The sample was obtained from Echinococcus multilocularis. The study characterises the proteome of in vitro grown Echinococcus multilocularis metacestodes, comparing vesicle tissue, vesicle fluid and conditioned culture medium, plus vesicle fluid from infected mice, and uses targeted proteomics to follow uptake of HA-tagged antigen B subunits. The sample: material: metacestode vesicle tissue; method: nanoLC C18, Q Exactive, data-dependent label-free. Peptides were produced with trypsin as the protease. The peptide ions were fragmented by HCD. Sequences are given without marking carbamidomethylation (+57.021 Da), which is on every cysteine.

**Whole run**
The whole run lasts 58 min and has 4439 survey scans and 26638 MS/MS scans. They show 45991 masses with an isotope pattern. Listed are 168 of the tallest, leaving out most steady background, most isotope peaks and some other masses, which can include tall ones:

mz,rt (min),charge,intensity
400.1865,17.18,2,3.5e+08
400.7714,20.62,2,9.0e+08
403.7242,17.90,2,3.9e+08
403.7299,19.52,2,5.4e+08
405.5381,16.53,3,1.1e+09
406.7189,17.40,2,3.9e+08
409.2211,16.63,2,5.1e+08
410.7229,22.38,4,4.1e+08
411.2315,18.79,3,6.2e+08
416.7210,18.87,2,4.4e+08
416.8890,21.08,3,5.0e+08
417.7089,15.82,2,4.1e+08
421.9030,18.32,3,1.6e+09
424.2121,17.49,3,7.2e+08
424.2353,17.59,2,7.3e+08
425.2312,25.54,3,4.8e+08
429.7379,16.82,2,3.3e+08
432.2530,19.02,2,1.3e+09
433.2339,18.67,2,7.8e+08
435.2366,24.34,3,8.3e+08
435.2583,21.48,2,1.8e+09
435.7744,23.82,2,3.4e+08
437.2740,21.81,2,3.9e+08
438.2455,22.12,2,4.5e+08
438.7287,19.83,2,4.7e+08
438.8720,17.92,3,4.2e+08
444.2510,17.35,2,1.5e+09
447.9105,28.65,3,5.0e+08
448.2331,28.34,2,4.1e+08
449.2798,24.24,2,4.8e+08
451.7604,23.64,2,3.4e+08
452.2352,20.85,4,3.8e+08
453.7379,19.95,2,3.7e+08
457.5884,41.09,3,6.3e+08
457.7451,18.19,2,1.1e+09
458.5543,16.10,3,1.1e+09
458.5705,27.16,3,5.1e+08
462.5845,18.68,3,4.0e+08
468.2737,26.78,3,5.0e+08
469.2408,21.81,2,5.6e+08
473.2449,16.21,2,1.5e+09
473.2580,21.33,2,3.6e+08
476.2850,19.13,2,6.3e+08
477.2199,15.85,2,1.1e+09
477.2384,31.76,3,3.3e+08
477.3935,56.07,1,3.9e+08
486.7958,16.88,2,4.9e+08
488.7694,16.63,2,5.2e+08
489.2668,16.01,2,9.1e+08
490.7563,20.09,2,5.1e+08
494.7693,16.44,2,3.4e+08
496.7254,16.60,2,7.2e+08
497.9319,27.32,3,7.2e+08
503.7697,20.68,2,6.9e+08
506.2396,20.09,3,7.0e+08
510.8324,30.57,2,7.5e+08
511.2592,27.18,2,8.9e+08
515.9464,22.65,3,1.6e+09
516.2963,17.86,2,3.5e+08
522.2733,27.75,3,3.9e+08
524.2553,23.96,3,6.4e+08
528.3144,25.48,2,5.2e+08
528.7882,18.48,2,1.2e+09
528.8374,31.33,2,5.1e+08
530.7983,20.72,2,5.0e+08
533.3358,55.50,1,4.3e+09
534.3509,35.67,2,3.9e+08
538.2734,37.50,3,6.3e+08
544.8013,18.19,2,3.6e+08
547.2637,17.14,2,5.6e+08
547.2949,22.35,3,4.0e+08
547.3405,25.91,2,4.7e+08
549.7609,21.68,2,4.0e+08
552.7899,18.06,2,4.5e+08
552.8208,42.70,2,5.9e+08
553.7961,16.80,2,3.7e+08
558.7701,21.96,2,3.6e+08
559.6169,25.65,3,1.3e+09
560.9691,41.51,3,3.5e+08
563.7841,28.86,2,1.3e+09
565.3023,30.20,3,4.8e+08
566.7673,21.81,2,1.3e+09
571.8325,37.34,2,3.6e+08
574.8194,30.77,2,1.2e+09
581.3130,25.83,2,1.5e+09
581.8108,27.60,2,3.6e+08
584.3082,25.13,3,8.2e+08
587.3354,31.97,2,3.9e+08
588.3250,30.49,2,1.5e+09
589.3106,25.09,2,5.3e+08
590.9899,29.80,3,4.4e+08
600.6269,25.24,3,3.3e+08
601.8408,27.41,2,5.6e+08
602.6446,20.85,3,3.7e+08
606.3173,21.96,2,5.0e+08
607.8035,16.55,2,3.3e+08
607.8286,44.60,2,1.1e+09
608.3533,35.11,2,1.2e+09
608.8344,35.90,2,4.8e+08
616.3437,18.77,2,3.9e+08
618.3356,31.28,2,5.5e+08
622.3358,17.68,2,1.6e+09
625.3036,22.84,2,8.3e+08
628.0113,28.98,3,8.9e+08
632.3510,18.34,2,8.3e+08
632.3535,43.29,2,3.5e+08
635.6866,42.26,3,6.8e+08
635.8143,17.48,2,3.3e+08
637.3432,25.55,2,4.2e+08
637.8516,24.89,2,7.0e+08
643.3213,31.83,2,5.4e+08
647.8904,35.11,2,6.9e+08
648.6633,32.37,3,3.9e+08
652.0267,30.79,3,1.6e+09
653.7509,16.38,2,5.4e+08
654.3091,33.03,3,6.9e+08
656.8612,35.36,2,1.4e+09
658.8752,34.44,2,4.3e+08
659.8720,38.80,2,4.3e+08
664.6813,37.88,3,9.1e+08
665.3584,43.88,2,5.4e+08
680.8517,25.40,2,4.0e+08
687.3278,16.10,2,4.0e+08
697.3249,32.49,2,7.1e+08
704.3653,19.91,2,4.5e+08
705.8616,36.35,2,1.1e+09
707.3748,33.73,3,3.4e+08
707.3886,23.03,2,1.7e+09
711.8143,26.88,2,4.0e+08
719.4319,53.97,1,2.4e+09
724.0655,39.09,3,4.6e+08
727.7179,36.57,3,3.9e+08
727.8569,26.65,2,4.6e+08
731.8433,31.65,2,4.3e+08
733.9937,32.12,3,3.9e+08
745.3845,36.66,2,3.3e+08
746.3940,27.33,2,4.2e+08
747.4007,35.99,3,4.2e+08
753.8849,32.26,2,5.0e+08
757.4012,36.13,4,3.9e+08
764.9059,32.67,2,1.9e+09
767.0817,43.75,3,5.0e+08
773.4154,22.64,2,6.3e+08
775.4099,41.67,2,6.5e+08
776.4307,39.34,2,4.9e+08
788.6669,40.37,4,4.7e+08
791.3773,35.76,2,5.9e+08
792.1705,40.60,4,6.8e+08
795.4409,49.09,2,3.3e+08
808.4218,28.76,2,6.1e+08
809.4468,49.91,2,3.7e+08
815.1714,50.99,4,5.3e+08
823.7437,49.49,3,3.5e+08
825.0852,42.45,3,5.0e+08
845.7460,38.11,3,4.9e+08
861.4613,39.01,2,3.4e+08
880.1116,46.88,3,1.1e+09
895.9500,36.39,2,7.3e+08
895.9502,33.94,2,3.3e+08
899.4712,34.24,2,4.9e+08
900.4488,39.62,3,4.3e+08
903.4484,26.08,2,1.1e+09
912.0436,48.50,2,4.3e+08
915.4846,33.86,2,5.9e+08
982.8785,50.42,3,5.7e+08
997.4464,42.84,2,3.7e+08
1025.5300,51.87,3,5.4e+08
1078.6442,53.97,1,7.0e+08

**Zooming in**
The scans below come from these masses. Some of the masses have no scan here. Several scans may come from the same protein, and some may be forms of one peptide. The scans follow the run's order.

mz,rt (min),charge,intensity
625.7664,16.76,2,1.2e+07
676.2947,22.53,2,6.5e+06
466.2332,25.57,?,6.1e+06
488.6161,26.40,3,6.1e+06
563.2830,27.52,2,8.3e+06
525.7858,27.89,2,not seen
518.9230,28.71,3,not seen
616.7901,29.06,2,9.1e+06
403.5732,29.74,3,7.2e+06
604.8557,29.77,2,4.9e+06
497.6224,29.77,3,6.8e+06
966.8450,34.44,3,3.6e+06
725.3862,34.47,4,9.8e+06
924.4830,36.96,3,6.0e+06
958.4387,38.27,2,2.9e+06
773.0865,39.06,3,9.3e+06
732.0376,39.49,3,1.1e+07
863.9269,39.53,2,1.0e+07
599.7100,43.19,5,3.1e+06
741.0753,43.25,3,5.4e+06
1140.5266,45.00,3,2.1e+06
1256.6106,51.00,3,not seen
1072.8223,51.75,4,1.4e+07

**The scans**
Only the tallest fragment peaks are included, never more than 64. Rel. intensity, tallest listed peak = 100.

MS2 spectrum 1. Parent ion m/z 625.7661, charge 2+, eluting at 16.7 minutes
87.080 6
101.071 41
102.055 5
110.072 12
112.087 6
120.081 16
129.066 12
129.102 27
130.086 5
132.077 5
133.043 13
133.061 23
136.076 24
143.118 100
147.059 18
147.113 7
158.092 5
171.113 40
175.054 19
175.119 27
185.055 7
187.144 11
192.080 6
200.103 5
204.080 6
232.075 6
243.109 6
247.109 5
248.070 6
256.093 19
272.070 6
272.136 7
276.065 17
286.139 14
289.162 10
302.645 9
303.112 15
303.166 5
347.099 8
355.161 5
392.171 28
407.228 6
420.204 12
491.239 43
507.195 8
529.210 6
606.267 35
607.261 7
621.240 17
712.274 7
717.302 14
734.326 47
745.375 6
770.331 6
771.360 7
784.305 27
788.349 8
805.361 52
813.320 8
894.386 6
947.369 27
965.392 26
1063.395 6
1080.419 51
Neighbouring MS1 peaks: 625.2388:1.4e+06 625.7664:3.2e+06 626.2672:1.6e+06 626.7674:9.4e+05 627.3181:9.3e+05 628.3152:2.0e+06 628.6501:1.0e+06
Labelled peaks: 175.119 (y1), 289.162 (y2), 420.204 (y3), 491.239 (y4), 606.267 (y5), 734.326 (y6), 805.361 (y7), 965.392 (y8), 1080.419 (y9), 171.113 (b2), 286.139 (b3), 158.092 (y1-NH3), 272.136 (y2-NH3), 717.302 (y6-NH3), 1063.395 (y9-NH3), 813.320 (b8-H2O), 143.118 (a2), 200.103 (AQ internal), 204.080 (CA-CO internal), 232.075 (CA internal), 248.070 (DC-CO internal), 276.065 (DC internal), 347.099 (DCA internal), 101.071 (imm. Q), 112.087 (imm. R-NH3), 133.043 (imm. C(cam))
Proposed sequence: AVDCAQDAMNR (prob. 0.99)
Protein: Dynein light chain (EmuJ_000940800, A0A068YEI5)

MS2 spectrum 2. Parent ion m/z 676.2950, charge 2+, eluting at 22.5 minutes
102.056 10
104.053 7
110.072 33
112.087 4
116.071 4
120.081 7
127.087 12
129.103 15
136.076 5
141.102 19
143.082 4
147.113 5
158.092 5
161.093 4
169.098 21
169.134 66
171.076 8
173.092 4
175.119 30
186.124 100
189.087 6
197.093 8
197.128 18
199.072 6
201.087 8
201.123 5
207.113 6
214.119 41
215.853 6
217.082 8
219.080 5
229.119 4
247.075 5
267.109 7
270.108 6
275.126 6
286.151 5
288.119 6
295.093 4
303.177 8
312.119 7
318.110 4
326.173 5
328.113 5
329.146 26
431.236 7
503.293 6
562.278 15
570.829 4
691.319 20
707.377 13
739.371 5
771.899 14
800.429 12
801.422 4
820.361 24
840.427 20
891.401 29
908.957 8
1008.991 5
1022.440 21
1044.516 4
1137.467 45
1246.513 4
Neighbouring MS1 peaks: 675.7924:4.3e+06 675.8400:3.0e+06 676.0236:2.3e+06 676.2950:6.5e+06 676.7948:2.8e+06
Labelled peaks: 175.119 (y1), 303.177 (y2), 431.236 (y3), 562.278 (y4), 691.319 (y5), 820.361 (y6), 891.401 (y7), 1022.440 (y8), 1137.467 (y9), 214.119 (b2), 329.146 (b3), 158.092 (y1-NH3), 286.151 (y2-NH3), 197.093 (b2-NH3), 312.119 (b3-NH3), 186.124 (a2), 173.092 (AE-CO internal), 201.087 (AE internal), 219.080 (DM-CO internal), 247.075 (DM internal), 318.110 (DMA internal), 102.056 (imm. E), 104.053 (imm. M), 112.087 (imm. R-NH3)
Proposed sequence: NVDMAEEMQQR with an M+1 precursor (prob. 0.99)
Protein: Dynein light chain (EmuJ_000940800, A0A068YEI5)

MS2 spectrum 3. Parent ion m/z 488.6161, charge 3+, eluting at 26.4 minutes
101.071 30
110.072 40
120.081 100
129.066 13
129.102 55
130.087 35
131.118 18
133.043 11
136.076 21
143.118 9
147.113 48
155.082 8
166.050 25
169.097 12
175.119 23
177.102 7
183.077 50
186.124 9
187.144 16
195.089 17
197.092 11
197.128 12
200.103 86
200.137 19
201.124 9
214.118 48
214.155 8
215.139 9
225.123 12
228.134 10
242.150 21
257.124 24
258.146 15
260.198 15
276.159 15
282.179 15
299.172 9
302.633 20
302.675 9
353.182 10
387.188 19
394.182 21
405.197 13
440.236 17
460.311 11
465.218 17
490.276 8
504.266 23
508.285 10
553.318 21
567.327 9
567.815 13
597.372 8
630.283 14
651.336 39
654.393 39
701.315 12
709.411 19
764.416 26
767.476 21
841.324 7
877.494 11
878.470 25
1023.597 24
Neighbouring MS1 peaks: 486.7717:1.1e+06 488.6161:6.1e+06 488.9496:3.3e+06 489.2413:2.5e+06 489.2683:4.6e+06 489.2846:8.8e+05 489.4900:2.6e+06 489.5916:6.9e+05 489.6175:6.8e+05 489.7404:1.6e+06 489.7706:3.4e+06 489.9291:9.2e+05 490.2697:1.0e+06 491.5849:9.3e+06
Labelled peaks: 147.113 (y1), 260.198 (y2), 187.144 (y3²⁺), 460.311 (y4), 597.372 (y5), 654.393 (y6), 767.476 (y7), 1023.597 (y10), 200.103 (b2), 129.102 (y1-H2O), 130.087 (y1-NH3), 567.327 (y11-H2O²⁺), 567.815 (y11-NH3²⁺), 183.077 (b2-NH3), 257.124 (QGA internal), 299.172 (LQG internal), 101.071 (imm. Q), 110.072 (imm. H)
Proposed sequence: AQLQGAQLGHSLLK (prob. 0.99)
Protein: V type proton ATPase subunit D (EmuJ_000413100, A0A068XXI6)
Looks chimeric with: VNIFVEEK (2+), giving 214.118 (b2), 405.197 (y3), 504.266 (y4), 651.336 (y5), 764.416 (y6)

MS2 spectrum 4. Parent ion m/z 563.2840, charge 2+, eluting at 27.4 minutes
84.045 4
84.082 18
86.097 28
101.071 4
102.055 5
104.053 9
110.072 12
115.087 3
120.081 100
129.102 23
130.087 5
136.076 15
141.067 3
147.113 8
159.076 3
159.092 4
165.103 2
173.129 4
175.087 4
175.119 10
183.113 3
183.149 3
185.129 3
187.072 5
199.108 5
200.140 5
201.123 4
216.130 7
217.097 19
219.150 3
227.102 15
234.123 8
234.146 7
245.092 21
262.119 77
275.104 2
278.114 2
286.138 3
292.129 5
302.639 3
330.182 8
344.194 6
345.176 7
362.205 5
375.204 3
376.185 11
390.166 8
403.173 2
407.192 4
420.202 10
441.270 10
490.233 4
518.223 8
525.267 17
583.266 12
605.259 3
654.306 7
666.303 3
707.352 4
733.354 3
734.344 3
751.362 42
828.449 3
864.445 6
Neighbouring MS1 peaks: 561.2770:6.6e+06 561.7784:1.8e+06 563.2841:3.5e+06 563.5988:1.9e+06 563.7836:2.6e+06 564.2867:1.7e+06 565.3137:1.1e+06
Labelled peaks: 147.113 (y1), 234.146 (y2), 362.205 (y3), 525.267 (y4), 654.306 (y5), 751.362 (y6), 376.185 (y6²⁺), 864.445 (y7), 262.119 (b2), 375.204 (b3), 129.102 (y1-H2O), 130.087 (y1-NH3), 344.194 (y3-H2O), 345.176 (y3-NH3), 733.354 (y6-H2O), 734.344 (y6-NH3), 245.092 (b2-NH3), 234.123 (a2), 199.108 (PE-CO internal), 227.102 (PE internal), 292.129 (YQ internal), 390.166 (PEY internal), 518.223 (PEYQ internal), 605.259 (PEYQS internal), 84.045 (imm. E-H2O), 84.082 (imm. K-NH3), 86.097 (imm. L/I), 101.071 (imm. Q), 102.055 (imm. E), 120.081 (imm. F), 136.076 (imm. Y)
Proposed sequence: FNLPEYQSK (prob. 0.99)
Protein: Succinyl-CoA synthetase beta chain (EmuJ_000818100, A0A068Y734)

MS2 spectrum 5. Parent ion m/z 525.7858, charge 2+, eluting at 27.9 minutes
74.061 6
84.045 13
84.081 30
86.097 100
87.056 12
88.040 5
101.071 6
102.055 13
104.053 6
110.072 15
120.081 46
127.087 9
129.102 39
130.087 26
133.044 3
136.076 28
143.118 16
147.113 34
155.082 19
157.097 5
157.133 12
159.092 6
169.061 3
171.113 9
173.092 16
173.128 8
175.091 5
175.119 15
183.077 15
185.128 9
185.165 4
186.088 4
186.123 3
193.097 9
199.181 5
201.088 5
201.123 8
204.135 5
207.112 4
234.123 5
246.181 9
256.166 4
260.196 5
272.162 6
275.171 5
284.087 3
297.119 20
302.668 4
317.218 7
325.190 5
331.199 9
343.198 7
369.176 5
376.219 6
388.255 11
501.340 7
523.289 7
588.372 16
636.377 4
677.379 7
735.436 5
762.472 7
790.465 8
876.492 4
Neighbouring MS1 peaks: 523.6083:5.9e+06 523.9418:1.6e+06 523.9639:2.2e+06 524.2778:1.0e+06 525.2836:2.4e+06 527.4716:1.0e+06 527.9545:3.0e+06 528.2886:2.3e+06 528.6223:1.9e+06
Labelled peaks: 147.113 (y1), 246.181 (y2), 317.218 (y3), 388.255 (y4), 501.340 (y5), 588.372 (y6), 735.436 (y7), 201.088 (b2), 129.102 (y1-H2O), 130.087 (y1-NH3), 183.077 (b2-H2O), 297.119 (b3-H2O), 102.055 (a1), 173.092 (a2), 143.118 (AV-CO internal), 157.133 (LA-CO internal), 171.113 (AV internal), 173.128 (SL-CO internal), 185.128 (LA internal), 186.088 (AN internal), 201.123 (SL internal), 256.166 (LAA internal), 272.162 (SLA internal), 343.198 (SLAA internal), 84.045 (imm. E-H2O), 84.081 (imm. K-NH3), 86.097 (imm. L/I), 87.056 (imm. N), 120.081 (imm. F)
Proposed sequence: EANFSLAAVK with an M+1 precursor (prob. 0.99)
Protein: V type proton ATPase subunit D (EmuJ_000413100, A0A068XXI6)

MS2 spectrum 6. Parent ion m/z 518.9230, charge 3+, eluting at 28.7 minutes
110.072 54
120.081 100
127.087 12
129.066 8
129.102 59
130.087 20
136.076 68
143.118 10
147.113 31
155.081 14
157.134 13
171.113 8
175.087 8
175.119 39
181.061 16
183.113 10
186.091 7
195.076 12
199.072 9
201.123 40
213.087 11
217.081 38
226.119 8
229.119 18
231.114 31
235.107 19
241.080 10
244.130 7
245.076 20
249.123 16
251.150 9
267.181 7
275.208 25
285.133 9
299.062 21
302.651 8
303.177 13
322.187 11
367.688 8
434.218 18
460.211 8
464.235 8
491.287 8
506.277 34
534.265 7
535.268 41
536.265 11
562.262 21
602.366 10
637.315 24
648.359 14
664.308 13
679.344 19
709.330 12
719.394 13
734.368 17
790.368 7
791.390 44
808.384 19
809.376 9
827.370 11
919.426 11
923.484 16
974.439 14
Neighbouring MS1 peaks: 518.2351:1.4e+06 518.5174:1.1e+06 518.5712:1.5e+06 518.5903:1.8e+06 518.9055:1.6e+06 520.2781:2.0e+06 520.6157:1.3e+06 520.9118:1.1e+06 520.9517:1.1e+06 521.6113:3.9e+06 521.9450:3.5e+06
Labelled peaks: 147.113 (y1), 275.208 (y2), 491.287 (y4), 679.344 (y6), 808.384 (y7), 129.102 (y1-H2O), 130.087 (y1-NH3), 919.426 (y8-NH3), 460.211 (y8-NH3²⁺), 249.123 (a2), 120.081 (imm. F)
Proposed sequence: EFIDLQEGMTDKK with an M+1 precursor (prob. 0.90)
Protein: Succinyl-CoA synthetase beta chain (EmuJ_000818100, A0A068Y734)

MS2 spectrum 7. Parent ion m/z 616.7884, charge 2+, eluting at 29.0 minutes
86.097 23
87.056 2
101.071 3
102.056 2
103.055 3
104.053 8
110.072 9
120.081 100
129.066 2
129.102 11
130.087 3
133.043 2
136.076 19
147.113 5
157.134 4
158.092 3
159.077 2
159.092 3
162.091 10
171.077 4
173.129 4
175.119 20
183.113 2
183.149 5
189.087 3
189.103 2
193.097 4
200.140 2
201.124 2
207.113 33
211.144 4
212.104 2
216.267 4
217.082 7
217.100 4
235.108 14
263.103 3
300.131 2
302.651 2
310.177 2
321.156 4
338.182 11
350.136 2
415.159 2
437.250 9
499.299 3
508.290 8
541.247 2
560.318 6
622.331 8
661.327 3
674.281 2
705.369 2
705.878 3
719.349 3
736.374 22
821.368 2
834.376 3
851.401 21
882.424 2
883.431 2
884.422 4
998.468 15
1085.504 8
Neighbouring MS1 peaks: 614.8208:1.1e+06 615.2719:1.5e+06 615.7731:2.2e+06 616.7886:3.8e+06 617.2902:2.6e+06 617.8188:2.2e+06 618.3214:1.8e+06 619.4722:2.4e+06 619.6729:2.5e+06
Labelled peaks: 175.119 (y1), 338.182 (y2), 437.250 (y3), 508.290 (y4), 622.331 (y5), 736.374 (y6), 851.401 (y7), 998.468 (y8), 1085.504 (y9), 235.108 (b2), 158.092 (y1-NH3), 321.156 (y2-NH3), 719.349 (y6-NH3), 834.376 (y7-NH3), 217.100 (b2-H2O), 207.113 (a2), 263.103 (FD internal), 300.131 (NNA internal), 350.136 (SFD internal), 415.159 (DNNA internal), 87.056 (imm. N), 120.081 (imm. F), 136.076 (imm. Y)
Proposed sequence: FSFDNNAVYR (prob. 0.99)
Protein: Succinyl-CoA synthetase beta chain (EmuJ_000818100, A0A068Y734)

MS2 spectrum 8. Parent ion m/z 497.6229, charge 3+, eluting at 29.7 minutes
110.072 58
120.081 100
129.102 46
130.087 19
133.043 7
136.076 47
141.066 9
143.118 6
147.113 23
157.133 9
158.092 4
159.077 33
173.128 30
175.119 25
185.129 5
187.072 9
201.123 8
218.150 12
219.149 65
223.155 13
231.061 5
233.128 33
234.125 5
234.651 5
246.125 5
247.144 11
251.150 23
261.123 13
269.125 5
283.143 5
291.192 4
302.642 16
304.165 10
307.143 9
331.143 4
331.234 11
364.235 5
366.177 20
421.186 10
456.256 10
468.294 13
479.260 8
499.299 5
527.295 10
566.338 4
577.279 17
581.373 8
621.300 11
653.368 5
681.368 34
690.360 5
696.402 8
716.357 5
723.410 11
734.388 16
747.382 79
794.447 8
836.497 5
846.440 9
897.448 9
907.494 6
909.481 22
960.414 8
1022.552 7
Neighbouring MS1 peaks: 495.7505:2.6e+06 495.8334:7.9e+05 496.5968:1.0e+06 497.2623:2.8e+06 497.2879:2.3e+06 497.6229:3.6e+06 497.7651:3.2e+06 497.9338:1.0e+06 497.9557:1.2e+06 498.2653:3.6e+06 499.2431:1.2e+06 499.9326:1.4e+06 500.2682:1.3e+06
Labelled peaks: 147.113 (y1), 218.150 (y2), 331.234 (y3), 468.294 (y4), 234.651 (y4²⁺), 581.373 (y5), 291.192 (y5²⁺), 696.402 (y6), 187.072 (b2), 456.256 (b4), 527.295 (b5), 681.368 (b7), 794.447 (b8), 909.481 (b9), 1022.552 (b10), 129.102 (y1-H2O), 130.087 (y1-NH3), 201.123 (y2-NH3), 304.165 (b6-NH3²⁺), 159.077 (a2), 499.299 (a5), 653.368 (a7), 364.235 (IHI internal), 366.177 (DIH internal), 479.260 (LDIH internal), 110.072 (imm. H)
Proposed sequence: DALRAPGLDIHIAK with an M+1 precursor (prob. 0.99)
Protein: Succinyl-CoA synthetase beta chain (EmuJ_000818100, A0A068Y734)

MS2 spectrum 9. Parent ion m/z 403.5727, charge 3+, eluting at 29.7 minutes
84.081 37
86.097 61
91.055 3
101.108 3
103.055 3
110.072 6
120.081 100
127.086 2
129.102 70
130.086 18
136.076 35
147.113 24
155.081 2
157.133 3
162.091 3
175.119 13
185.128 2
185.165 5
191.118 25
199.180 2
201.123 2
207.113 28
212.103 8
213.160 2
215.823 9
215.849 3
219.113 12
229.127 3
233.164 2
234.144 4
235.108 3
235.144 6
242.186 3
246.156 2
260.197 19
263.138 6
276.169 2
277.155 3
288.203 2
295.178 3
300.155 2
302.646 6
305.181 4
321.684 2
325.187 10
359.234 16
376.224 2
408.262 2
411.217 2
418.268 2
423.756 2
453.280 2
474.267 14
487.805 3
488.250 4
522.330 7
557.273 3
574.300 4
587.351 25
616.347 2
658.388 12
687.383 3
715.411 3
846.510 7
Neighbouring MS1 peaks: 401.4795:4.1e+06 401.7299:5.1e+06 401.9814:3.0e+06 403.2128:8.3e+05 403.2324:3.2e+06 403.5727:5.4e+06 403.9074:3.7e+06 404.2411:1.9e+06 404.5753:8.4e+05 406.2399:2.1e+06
Labelled peaks: 147.113 (y1), 260.197 (y2), 522.330 (y4), 846.510 (y7), 423.756 (y7²⁺), 487.805 (y8²⁺), 235.108 (b2), 574.300 (b5), 687.383 (b6), 129.102 (y1-H2O), 130.086 (y1-NH3), 242.186 (y2-H2O), 557.273 (b5-NH3), 207.113 (a2), 185.165 (VL-CO internal), 212.103 (PN internal), 213.160 (VL internal), 235.144 (YV-CO internal), 263.138 (YV internal), 276.169 (FK internal), 277.155 (LY internal), 325.187 (PNL internal), 376.224 (LYV internal), 453.280 (KPNL internal), 488.250 (PNLY internal), 84.081 (imm. K-NH3), 86.097 (imm. L/I), 101.108 (imm. K), 120.081 (imm. F), 136.076 (imm. Y)
Proposed sequence: SFKPNLYVLK (prob. 0.99)
Protein: Succinyl-CoA synthetase beta chain (EmuJ_000818100, A0A068Y734)

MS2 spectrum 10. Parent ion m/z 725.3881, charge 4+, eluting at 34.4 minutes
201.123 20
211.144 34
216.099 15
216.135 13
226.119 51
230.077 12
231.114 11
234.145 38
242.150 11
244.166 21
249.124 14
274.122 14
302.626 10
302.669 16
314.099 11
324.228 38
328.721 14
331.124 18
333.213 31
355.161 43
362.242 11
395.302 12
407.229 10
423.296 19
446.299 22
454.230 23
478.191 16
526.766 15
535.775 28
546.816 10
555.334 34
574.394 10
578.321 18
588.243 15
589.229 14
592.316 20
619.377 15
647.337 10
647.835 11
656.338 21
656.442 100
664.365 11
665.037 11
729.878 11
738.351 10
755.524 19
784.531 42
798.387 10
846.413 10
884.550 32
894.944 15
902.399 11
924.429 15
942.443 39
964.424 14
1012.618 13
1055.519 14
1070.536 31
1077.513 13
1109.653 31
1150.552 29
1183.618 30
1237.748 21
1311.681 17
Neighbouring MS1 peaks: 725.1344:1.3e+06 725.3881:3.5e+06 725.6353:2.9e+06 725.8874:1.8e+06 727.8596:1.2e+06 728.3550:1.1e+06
Labelled peaks: 234.145 (y2), 333.213 (y3), 446.299 (y4), 656.442 (y6), 328.721 (y6²⁺), 884.550 (y8), 1012.618 (y9), 1109.653 (y10), 555.334 (y10²⁺), 1070.536 (b12), 535.775 (b12²⁺), 1183.618 (b13), 592.316 (b13²⁺), 1311.681 (b14), 656.338 (b14²⁺), 729.878 (b15²⁺), 894.944 (b18²⁺), 216.135 (y2-H2O), 546.816 (y10-NH3²⁺), 526.766 (b12-H2O²⁺), 647.337 (b14-H2O²⁺), 647.835 (b14-NH3²⁺), 211.144 (PI internal), 216.099 (TN internal), 226.119 (PQ internal), 230.077 (ND internal), 231.114 (FT-H2O internal), 242.150 (IQ internal), 249.124 (FT internal), 324.228 (PII internal), 331.124 (TND internal), 355.161 (PQE internal), 423.296 (VPII internal), 454.230 (PQEV internal), 478.191 (FTND internal), 664.365 (PQEVPI internal)
Proposed sequence: KLGHFATGGGSGIQFTNDPQEVPIIVSK with an M+1 precursor (prob. 0.90)
Protein: Succinyl-CoA synthetase beta chain (EmuJ_000818100, A0A068Y734)

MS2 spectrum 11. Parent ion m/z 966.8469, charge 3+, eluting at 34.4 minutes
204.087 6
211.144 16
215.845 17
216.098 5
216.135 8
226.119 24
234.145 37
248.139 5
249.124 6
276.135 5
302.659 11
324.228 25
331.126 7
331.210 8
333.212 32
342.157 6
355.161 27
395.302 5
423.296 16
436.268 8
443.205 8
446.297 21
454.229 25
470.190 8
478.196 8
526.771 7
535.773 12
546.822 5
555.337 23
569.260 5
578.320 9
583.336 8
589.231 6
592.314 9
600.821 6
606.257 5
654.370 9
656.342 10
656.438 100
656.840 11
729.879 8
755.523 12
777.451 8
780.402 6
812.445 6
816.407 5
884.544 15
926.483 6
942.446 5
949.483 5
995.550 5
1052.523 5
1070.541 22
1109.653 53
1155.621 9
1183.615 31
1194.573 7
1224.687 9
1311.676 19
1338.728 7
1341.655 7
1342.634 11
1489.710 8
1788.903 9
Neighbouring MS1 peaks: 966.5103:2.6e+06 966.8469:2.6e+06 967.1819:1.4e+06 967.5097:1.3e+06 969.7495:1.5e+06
Labelled peaks: 234.145 (y2), 333.212 (y3), 446.297 (y4), 656.438 (y6), 884.544 (y8), 1109.653 (y10), 555.337 (y10²⁺), 1224.687 (y11), 1338.728 (y12), 436.268 (b4), 583.336 (b5), 654.370 (b6), 812.445 (b8), 926.483 (b10), 1070.541 (b12), 535.773 (b12²⁺), 1183.615 (b13), 592.314 (b13²⁺), 1311.676 (b14), 656.342 (b14²⁺), 729.879 (b15²⁺), 780.402 (b16²⁺), 216.135 (y2-H2O), 546.822 (y10-NH3²⁺), 1052.523 (b12-H2O), 526.771 (b12-H2O²⁺), 1155.621 (a13), 211.144 (PI internal), 216.098 (TN internal), 226.119 (PQ internal), 248.139 (QF-CO internal), 249.124 (FT internal), 276.135 (QF internal), 324.228 (PII internal), 331.126 (TND internal), 342.157 (GHF internal), 355.161 (PQE internal), 423.296 (VPII internal), 454.229 (PQEV internal), 470.190 (DPQE internal), 478.196 (FTND internal), 656.840 (b14²⁺ iso1)
Proposed sequence: KLGHFATGGGSGIQFTNDPQEVPIIVSK with an M+1 precursor (prob. 0.99)
Protein: Succinyl-CoA synthetase beta chain (EmuJ_000818100, A0A068Y734)

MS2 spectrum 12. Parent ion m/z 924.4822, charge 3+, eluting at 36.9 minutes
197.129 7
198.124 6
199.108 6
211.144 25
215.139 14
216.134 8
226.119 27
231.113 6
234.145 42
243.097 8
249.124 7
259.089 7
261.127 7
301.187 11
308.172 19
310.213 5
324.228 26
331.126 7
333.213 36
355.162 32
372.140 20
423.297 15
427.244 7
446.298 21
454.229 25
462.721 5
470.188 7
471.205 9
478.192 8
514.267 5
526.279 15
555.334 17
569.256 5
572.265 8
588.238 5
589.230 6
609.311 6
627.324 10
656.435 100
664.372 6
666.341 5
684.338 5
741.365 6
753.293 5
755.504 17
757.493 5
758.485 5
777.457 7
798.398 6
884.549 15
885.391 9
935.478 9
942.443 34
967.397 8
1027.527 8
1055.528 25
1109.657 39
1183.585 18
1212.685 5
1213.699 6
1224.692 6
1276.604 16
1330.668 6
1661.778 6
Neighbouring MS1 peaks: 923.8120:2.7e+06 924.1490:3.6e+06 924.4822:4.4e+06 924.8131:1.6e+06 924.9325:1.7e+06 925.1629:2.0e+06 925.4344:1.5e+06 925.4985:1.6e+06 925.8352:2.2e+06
Labelled peaks: 234.145 (y2), 333.213 (y3), 446.298 (y4), 656.435 (y6), 755.504 (y7), 884.549 (y8), 1109.657 (y10), 555.334 (y10²⁺), 1224.692 (y11), 308.172 (b3), 526.279 (b5), 627.324 (b6), 741.365 (b8), 798.398 (b9), 942.443 (b11), 1055.528 (b12), 1183.585 (b13), 216.134 (y2-H2O), 215.139 (y4-NH3²⁺), 609.311 (b6-H2O), 666.341 (b7-H2O), 462.721 (b11-H2O²⁺), 1027.527 (a12), 197.129 (VP internal), 198.124 (PQ-CO internal), 211.144 (PI internal), 226.119 (PQ internal), 231.113 (FT-H2O internal), 249.124 (FT internal), 310.213 (VPI internal), 324.228 (PII internal), 331.126 (TND internal), 355.162 (PQE internal), 423.297 (VPII internal), 454.229 (PQEV internal), 470.188 (DPQE internal), 478.192 (FTND internal), 664.372 (PQEVPI internal)
Proposed sequence: LGHFATGGGSGIQFTNDPQEVPIIVSK with an M+2 precursor (prob. 0.98)
Protein: Succinyl-CoA synthetase beta chain (EmuJ_000818100, A0A068Y734)

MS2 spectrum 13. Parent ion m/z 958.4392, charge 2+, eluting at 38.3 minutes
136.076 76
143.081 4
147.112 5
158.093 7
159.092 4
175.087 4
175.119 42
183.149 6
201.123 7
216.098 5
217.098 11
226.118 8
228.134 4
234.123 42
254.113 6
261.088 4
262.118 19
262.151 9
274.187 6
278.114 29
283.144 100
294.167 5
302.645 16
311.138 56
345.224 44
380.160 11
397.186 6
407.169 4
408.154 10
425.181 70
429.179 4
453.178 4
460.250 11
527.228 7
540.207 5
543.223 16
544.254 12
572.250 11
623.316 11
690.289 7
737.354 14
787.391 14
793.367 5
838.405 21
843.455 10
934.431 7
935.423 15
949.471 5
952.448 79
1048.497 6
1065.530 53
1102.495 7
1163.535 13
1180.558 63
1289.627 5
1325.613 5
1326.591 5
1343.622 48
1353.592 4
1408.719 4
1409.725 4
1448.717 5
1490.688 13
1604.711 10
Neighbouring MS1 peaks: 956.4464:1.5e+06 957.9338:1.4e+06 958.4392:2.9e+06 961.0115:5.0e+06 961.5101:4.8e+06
Labelled peaks: -
Proposed sequence: no reliable match

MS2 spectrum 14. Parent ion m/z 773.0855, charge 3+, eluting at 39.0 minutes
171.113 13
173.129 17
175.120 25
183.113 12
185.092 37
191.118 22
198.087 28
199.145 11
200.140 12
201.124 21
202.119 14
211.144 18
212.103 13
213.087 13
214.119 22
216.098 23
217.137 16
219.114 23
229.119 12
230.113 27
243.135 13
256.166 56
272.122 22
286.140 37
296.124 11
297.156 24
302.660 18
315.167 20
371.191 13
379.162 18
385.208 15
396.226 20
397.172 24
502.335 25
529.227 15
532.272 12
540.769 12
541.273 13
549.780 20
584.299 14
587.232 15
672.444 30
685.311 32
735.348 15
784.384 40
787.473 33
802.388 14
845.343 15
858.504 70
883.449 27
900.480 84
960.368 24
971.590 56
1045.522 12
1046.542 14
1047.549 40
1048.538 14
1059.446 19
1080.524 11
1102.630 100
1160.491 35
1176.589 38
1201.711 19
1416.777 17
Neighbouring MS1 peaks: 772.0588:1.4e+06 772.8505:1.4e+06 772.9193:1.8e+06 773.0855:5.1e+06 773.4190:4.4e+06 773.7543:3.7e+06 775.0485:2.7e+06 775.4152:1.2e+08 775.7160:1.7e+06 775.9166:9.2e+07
Labelled peaks: 502.335 (y4), 672.444 (y6), 787.473 (y7), 858.504 (y8), 971.590 (y9), 1102.630 (y10), 1201.711 (y11), 1416.777 (y13), 230.113 (b2), 802.388 (b8), 212.103 (b2-H2O), 213.087 (b2-NH3), 529.227 (b5-H2O), 587.232 (b6-NH3), 685.311 (b7-H2O), 784.384 (b8-H2O), 883.449 (b9-H2O), 202.119 (a2), 256.166 (GVV internal), 272.122 (DGV internal), 286.140 (DAV internal), 297.156 (VNT-H2O internal), 315.167 (VNT internal), 371.191 (DGVV internal)
Proposed sequence: QTTTDGVVVNTVMIADAVNLKK (prob. 0.90)
Protein: Succinyl-CoA synthetase beta chain (EmuJ_000818100, A0A068Y734)

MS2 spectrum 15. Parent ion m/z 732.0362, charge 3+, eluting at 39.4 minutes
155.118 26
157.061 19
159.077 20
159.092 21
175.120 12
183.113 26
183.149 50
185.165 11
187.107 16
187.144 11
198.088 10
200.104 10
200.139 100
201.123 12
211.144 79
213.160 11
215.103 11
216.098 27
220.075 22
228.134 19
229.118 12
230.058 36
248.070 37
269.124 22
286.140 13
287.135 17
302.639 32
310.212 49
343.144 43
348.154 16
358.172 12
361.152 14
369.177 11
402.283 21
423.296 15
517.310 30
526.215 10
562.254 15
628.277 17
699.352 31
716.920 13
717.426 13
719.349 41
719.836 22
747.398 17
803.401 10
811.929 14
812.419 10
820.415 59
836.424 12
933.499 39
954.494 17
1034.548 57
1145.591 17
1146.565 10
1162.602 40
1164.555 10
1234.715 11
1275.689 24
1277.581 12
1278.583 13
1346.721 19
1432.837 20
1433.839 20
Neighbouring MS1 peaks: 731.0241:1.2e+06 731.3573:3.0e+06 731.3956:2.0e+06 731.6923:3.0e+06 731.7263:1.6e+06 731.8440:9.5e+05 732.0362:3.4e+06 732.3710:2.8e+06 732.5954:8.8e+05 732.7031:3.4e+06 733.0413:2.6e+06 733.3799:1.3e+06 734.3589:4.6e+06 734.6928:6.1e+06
Labelled peaks: 402.283 (y3), 517.310 (y4), 820.415 (y7), 933.499 (y8), 1034.548 (y9), 1162.602 (y10), 1275.689 (y11), 1346.721 (y12), 747.398 (y13²⁺), 811.929 (y14²⁺), 954.494 (y17²⁺), 159.077 (b2), 287.135 (b3), 358.172 (b4), 1145.591 (y10-NH3), 269.124 (b3-H2O), 286.140 (ADV internal), 348.154 (EFA internal)
Proposed sequence: ASQADVEFALQTLTSDDRVK (prob. 0.99)
Protein: Succinyl-CoA synthetase beta chain (EmuJ_000818100, A0A068Y734)

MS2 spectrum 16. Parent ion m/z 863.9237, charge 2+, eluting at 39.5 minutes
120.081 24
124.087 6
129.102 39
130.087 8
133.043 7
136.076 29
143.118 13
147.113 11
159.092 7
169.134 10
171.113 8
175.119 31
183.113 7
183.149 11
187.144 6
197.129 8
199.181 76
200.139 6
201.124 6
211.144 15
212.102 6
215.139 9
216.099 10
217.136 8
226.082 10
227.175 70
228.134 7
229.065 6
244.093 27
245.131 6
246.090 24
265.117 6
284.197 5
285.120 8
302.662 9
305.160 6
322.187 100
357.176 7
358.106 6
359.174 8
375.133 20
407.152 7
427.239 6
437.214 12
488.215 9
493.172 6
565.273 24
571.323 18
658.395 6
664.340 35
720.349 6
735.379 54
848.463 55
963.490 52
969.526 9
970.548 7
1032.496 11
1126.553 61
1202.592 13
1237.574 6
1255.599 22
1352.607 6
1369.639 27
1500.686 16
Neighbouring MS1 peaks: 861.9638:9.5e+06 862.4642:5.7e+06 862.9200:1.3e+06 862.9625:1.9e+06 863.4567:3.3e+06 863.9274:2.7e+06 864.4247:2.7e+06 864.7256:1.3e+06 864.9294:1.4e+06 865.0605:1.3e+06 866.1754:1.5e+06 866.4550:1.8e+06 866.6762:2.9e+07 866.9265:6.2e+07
Labelled peaks: 175.119 (y1), 322.187 (y2), 437.214 (y3), 565.273 (y4), 664.340 (y5), 735.379 (y6), 848.463 (y7), 963.490 (y8), 1126.553 (y9), 1255.599 (y10), 1369.639 (y11), 1500.686 (y12), 227.175 (b2), 305.160 (y2-NH3), 1237.574 (y10-H2O), 1352.607 (y11-NH3), 199.181 (a2), 143.118 (AV-CO internal), 171.113 (AV internal), 200.139 (VQ-CO internal), 216.099 (NE-CO internal), 217.136 (LM-CO internal), 226.082 (NE-H2O internal), 228.134 (VQ internal), 244.093 (NE internal), 245.131 (LM internal), 246.090 (MN internal), 284.197 (LAV internal), 359.174 (LMN internal), 375.133 (MNE internal), 488.215 (LMNE internal), 120.081 (imm. F), 136.076 (imm. Y)
Proposed sequence: ILMNEYDLAVQDFR (prob. 0.99)
Protein: Succinyl-CoA synthetase beta chain (EmuJ_000818100, A0A068Y734)

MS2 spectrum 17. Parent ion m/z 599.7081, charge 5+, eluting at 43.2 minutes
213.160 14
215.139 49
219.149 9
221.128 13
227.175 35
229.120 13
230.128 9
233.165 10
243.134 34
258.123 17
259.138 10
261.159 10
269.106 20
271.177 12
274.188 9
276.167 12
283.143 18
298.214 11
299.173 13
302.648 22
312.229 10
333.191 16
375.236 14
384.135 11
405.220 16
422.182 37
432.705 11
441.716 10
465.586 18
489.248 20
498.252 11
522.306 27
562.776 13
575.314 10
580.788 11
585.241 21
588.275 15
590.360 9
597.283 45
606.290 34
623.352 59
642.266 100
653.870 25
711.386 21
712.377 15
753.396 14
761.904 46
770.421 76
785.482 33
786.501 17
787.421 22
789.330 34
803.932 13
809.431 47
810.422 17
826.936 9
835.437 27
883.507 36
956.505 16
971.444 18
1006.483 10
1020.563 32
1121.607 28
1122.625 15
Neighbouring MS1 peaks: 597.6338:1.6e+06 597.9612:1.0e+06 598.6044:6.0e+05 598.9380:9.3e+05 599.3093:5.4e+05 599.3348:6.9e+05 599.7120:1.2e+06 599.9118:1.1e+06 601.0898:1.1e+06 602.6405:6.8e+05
Labelled peaks: 276.167 (y2), 375.236 (y3), 522.306 (y4), 623.352 (y5), 770.421 (y6), 883.507 (y7), 1020.563 (y8), 1121.607 (y9), 653.870 (y11²⁺), 711.386 (y12²⁺), 761.904 (y13²⁺), 835.437 (y14²⁺), 269.106 (b2), 384.135 (b3), 441.716 (b8²⁺), 498.252 (b9²⁺), 562.776 (b10²⁺), 606.290 (b11²⁺), 259.138 (y2-NH3), 753.396 (y6-NH3), 826.936 (y14-NH3²⁺), 432.705 (b8-H2O²⁺), 489.248 (b9-H2O²⁺), 597.283 (b11-H2O²⁺), 215.139 (TL internal), 233.165 (LF-CO internal), 243.134 (LE internal), 261.159 (LF internal)
Proposed sequence: HMDKPTATLESLFTDGKTHLFTFVTR with an M+1 precursor (prob. 0.99)
Protein: Calnexin (EmuJ_000875100, A0A068YFY2)

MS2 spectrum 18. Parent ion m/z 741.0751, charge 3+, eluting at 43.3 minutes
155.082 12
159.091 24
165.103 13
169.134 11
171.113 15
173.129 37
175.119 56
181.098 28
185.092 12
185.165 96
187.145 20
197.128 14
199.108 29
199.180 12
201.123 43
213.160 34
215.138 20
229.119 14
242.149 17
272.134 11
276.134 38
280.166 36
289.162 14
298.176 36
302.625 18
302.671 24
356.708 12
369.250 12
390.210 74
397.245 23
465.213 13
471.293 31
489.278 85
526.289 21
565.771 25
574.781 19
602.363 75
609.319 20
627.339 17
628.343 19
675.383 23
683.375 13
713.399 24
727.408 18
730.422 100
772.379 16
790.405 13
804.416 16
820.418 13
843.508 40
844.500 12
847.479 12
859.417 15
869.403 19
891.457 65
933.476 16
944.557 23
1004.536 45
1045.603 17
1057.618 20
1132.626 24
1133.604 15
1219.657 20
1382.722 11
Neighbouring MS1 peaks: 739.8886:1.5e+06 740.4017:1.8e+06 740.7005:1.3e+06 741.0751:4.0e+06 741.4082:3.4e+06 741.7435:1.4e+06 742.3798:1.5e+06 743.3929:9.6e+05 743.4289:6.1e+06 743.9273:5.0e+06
Labelled peaks: -
Proposed sequence: no confident match

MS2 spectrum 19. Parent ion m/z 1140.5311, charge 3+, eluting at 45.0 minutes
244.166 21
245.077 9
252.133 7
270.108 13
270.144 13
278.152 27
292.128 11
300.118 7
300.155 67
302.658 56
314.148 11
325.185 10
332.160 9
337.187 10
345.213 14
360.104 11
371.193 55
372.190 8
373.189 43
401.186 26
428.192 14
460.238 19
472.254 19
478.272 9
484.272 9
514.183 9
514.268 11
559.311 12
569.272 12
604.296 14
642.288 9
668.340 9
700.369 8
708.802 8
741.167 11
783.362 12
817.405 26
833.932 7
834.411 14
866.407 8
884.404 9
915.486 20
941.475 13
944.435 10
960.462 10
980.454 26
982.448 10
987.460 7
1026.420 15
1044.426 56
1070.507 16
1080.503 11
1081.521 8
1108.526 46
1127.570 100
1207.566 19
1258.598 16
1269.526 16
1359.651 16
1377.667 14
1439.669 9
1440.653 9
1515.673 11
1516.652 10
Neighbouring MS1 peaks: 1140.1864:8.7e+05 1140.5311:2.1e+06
Labelled peaks: 244.166 (y2), 345.213 (y3), 460.238 (y4), 559.311 (y5), 915.486 (y8), 1127.570 (y10), 1258.598 (y11), 1359.651 (y12), 642.288 (b5), 1044.426 (b9), 1269.526 (b11), 708.802 (b12²⁺), 1515.673 (b13), 1026.420 (b9-H2O), 270.108 (PDG internal), 360.104 (DED internal), 373.189 (PQF internal), 401.186 (ATMP internal), 472.254 (PQFV internal), 514.268 (WLVD internal), 569.272 (PDGWL internal), 668.340 (PDGWLV internal), 700.369 (PQFVID internal)
Proposed sequence: KPDDWDESAPQFVIDEDATMPDGWLVDTPK with an M+2 precursor (prob. 0.90)
Protein: Calnexin (EmuJ_000875100, A0A068YFY2)

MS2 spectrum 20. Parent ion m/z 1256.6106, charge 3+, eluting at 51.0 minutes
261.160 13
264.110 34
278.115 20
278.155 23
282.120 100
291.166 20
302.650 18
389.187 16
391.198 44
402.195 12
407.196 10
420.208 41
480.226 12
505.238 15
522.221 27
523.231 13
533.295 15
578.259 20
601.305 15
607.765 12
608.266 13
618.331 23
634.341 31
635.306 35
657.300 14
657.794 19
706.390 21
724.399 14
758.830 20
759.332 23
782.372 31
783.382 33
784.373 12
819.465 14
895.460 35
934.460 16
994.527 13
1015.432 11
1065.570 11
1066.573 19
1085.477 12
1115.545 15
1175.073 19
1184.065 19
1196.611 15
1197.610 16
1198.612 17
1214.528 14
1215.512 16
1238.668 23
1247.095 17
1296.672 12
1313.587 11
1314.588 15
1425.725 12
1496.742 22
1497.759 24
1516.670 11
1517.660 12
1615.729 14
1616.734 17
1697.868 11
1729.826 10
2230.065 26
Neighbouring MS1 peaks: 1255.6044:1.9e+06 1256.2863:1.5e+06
Labelled peaks: 578.259 (y5), 934.460 (y9), 391.198 (b3), 505.238 (b4), 618.331 (b5), 601.305 (b5-NH3)
Proposed sequence: NLYNLFVDLDCLQVEIN(+0.98)PLGEKEDGSLVNMDAK with an M+1 precursor (prob. 0.30); else NLYNLFVDLDCLQ(+0.98)VEINPLGEKEDGSLVNMDAK with an M+1 precursor (prob. 0.15); else NLYNLFVDLDCLQVEINPLGEKEDGSLVNMDAK with an M+2 precursor (prob. 0.10)
Deamidation and a 13C precursor both add about 1 Da.
Protein: Succinyl-CoA synthetase beta chain (EmuJ_000818100, A0A068Y734), if the peptide is right

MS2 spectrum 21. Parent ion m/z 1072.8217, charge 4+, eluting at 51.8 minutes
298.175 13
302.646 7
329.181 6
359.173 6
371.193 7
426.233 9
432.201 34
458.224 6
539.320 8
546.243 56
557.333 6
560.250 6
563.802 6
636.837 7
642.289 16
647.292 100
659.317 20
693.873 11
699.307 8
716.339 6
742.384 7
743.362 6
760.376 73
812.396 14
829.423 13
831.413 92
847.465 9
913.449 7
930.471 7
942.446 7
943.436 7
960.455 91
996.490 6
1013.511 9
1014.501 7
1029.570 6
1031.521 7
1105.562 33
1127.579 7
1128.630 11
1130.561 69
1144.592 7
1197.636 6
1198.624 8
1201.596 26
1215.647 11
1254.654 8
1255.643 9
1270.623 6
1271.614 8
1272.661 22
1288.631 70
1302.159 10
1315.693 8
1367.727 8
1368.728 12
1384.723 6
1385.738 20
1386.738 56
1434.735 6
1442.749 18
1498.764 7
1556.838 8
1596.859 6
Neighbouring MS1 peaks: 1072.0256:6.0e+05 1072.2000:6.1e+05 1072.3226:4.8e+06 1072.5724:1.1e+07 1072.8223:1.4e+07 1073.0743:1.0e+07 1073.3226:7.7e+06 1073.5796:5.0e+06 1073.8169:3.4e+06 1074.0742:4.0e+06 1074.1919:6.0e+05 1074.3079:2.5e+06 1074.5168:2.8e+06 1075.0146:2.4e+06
Labelled peaks: -
Proposed sequence: unknown

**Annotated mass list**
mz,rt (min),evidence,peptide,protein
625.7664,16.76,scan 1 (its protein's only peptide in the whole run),AVDCAQDAMNR,Dynein light chain (A0A068YEI5) (rests on one peptide)
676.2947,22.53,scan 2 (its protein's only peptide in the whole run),NVDMAEEMQQR with an M+1 precursor,Dynein light chain (A0A068YEI5) (rests on one peptide)
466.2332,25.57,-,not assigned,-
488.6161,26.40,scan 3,AQLQGAQLGHSLLK,V type proton ATPase subunit D (A0A068XXI6)
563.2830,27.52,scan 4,FNLPEYQSK,Succinyl-CoA synthetase beta chain (A0A068Y734)
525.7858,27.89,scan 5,EANFSLAAVK with an M+1 precursor,V type proton ATPase subunit D (A0A068XXI6)
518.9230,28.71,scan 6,EFIDLQEGMTDKK with an M+1 precursor,Succinyl-CoA synthetase beta chain (A0A068Y734)
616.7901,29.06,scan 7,FSFDNNAVYR,Succinyl-CoA synthetase beta chain (A0A068Y734)
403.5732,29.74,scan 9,SFKPNLYVLK,Succinyl-CoA synthetase beta chain (A0A068Y734)
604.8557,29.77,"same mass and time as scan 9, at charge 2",SFKPNLYVLK,Succinyl-CoA synthetase beta chain (A0A068Y734)
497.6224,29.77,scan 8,DALRAPGLDIHIAK with an M+1 precursor,Succinyl-CoA synthetase beta chain (A0A068Y734)
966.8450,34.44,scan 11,KLGHFATGGGSGIQFTNDPQEVPIIVSK with an M+1 precursor,Succinyl-CoA synthetase beta chain (A0A068Y734)
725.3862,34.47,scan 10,KLGHFATGGGSGIQFTNDPQEVPIIVSK with an M+1 precursor,Succinyl-CoA synthetase beta chain (A0A068Y734)
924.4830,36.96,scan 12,LGHFATGGGSGIQFTNDPQEVPIIVSK with an M+2 precursor,Succinyl-CoA synthetase beta chain (A0A068Y734)
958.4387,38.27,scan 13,not assigned,-
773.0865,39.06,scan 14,QTTTDGVVVNTVMIADAVNLKK,Succinyl-CoA synthetase beta chain (A0A068Y734)
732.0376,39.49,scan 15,ASQADVEFALQTLTSDDRVK,Succinyl-CoA synthetase beta chain (A0A068Y734)
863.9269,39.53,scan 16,ILMNEYDLAVQDFR,Succinyl-CoA synthetase beta chain (A0A068Y734)
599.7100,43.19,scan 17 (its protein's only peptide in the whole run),HMDKPTATLESLFTDGKTHLFTFVTR with an M+1 precursor,Calnexin (A0A068YFY2) (rests on one peptide)
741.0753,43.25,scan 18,not assigned,-
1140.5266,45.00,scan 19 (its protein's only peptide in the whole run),KPDDWDESAPQFVIDEDATMPDGWLVDTPK with an M+2 precursor,Calnexin (A0A068YFY2) (rests on one peptide)
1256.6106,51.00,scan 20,NLYNLFVDLDCLQVEIN(+0.98)PLGEKEDGSLVNMDAK with an M+1 precursor (only a guess),"Succinyl-CoA synthetase beta chain (A0A068Y734), if the peptide is right"
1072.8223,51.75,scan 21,not assigned,-

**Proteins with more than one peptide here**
- Scans 1 and 2: 2 peptides of Dynein light chain (EmuJ_000940800, A0A068YEI5). These scans cover residues 13-34 of its 92 residues.
- Scans 3 and 5: 2 peptides of V type proton ATPase subunit D (EmuJ_000413100, A0A068XXI6). These scans cover residues 20-33 and 63-72 of its 250 residues.
- Scans 4, 6, 7, 8, 9, 10, 11, 12, 14, 15 and 16: 10 peptides of Succinyl-CoA synthetase beta chain (EmuJ_000818100, A0A068Y734). These scans cover residues 24-46, 60-69, 78-105, 115-136, 177-189, 248-257, 337-356 and 403-416 of its 430 residues. Scan 20 may belong here too.
- Scans 17 and 19: 2 peptides of Calnexin (EmuJ_000875100, A0A068YFY2). These scans cover residues 208-233 and 290-319 of its 571 residues.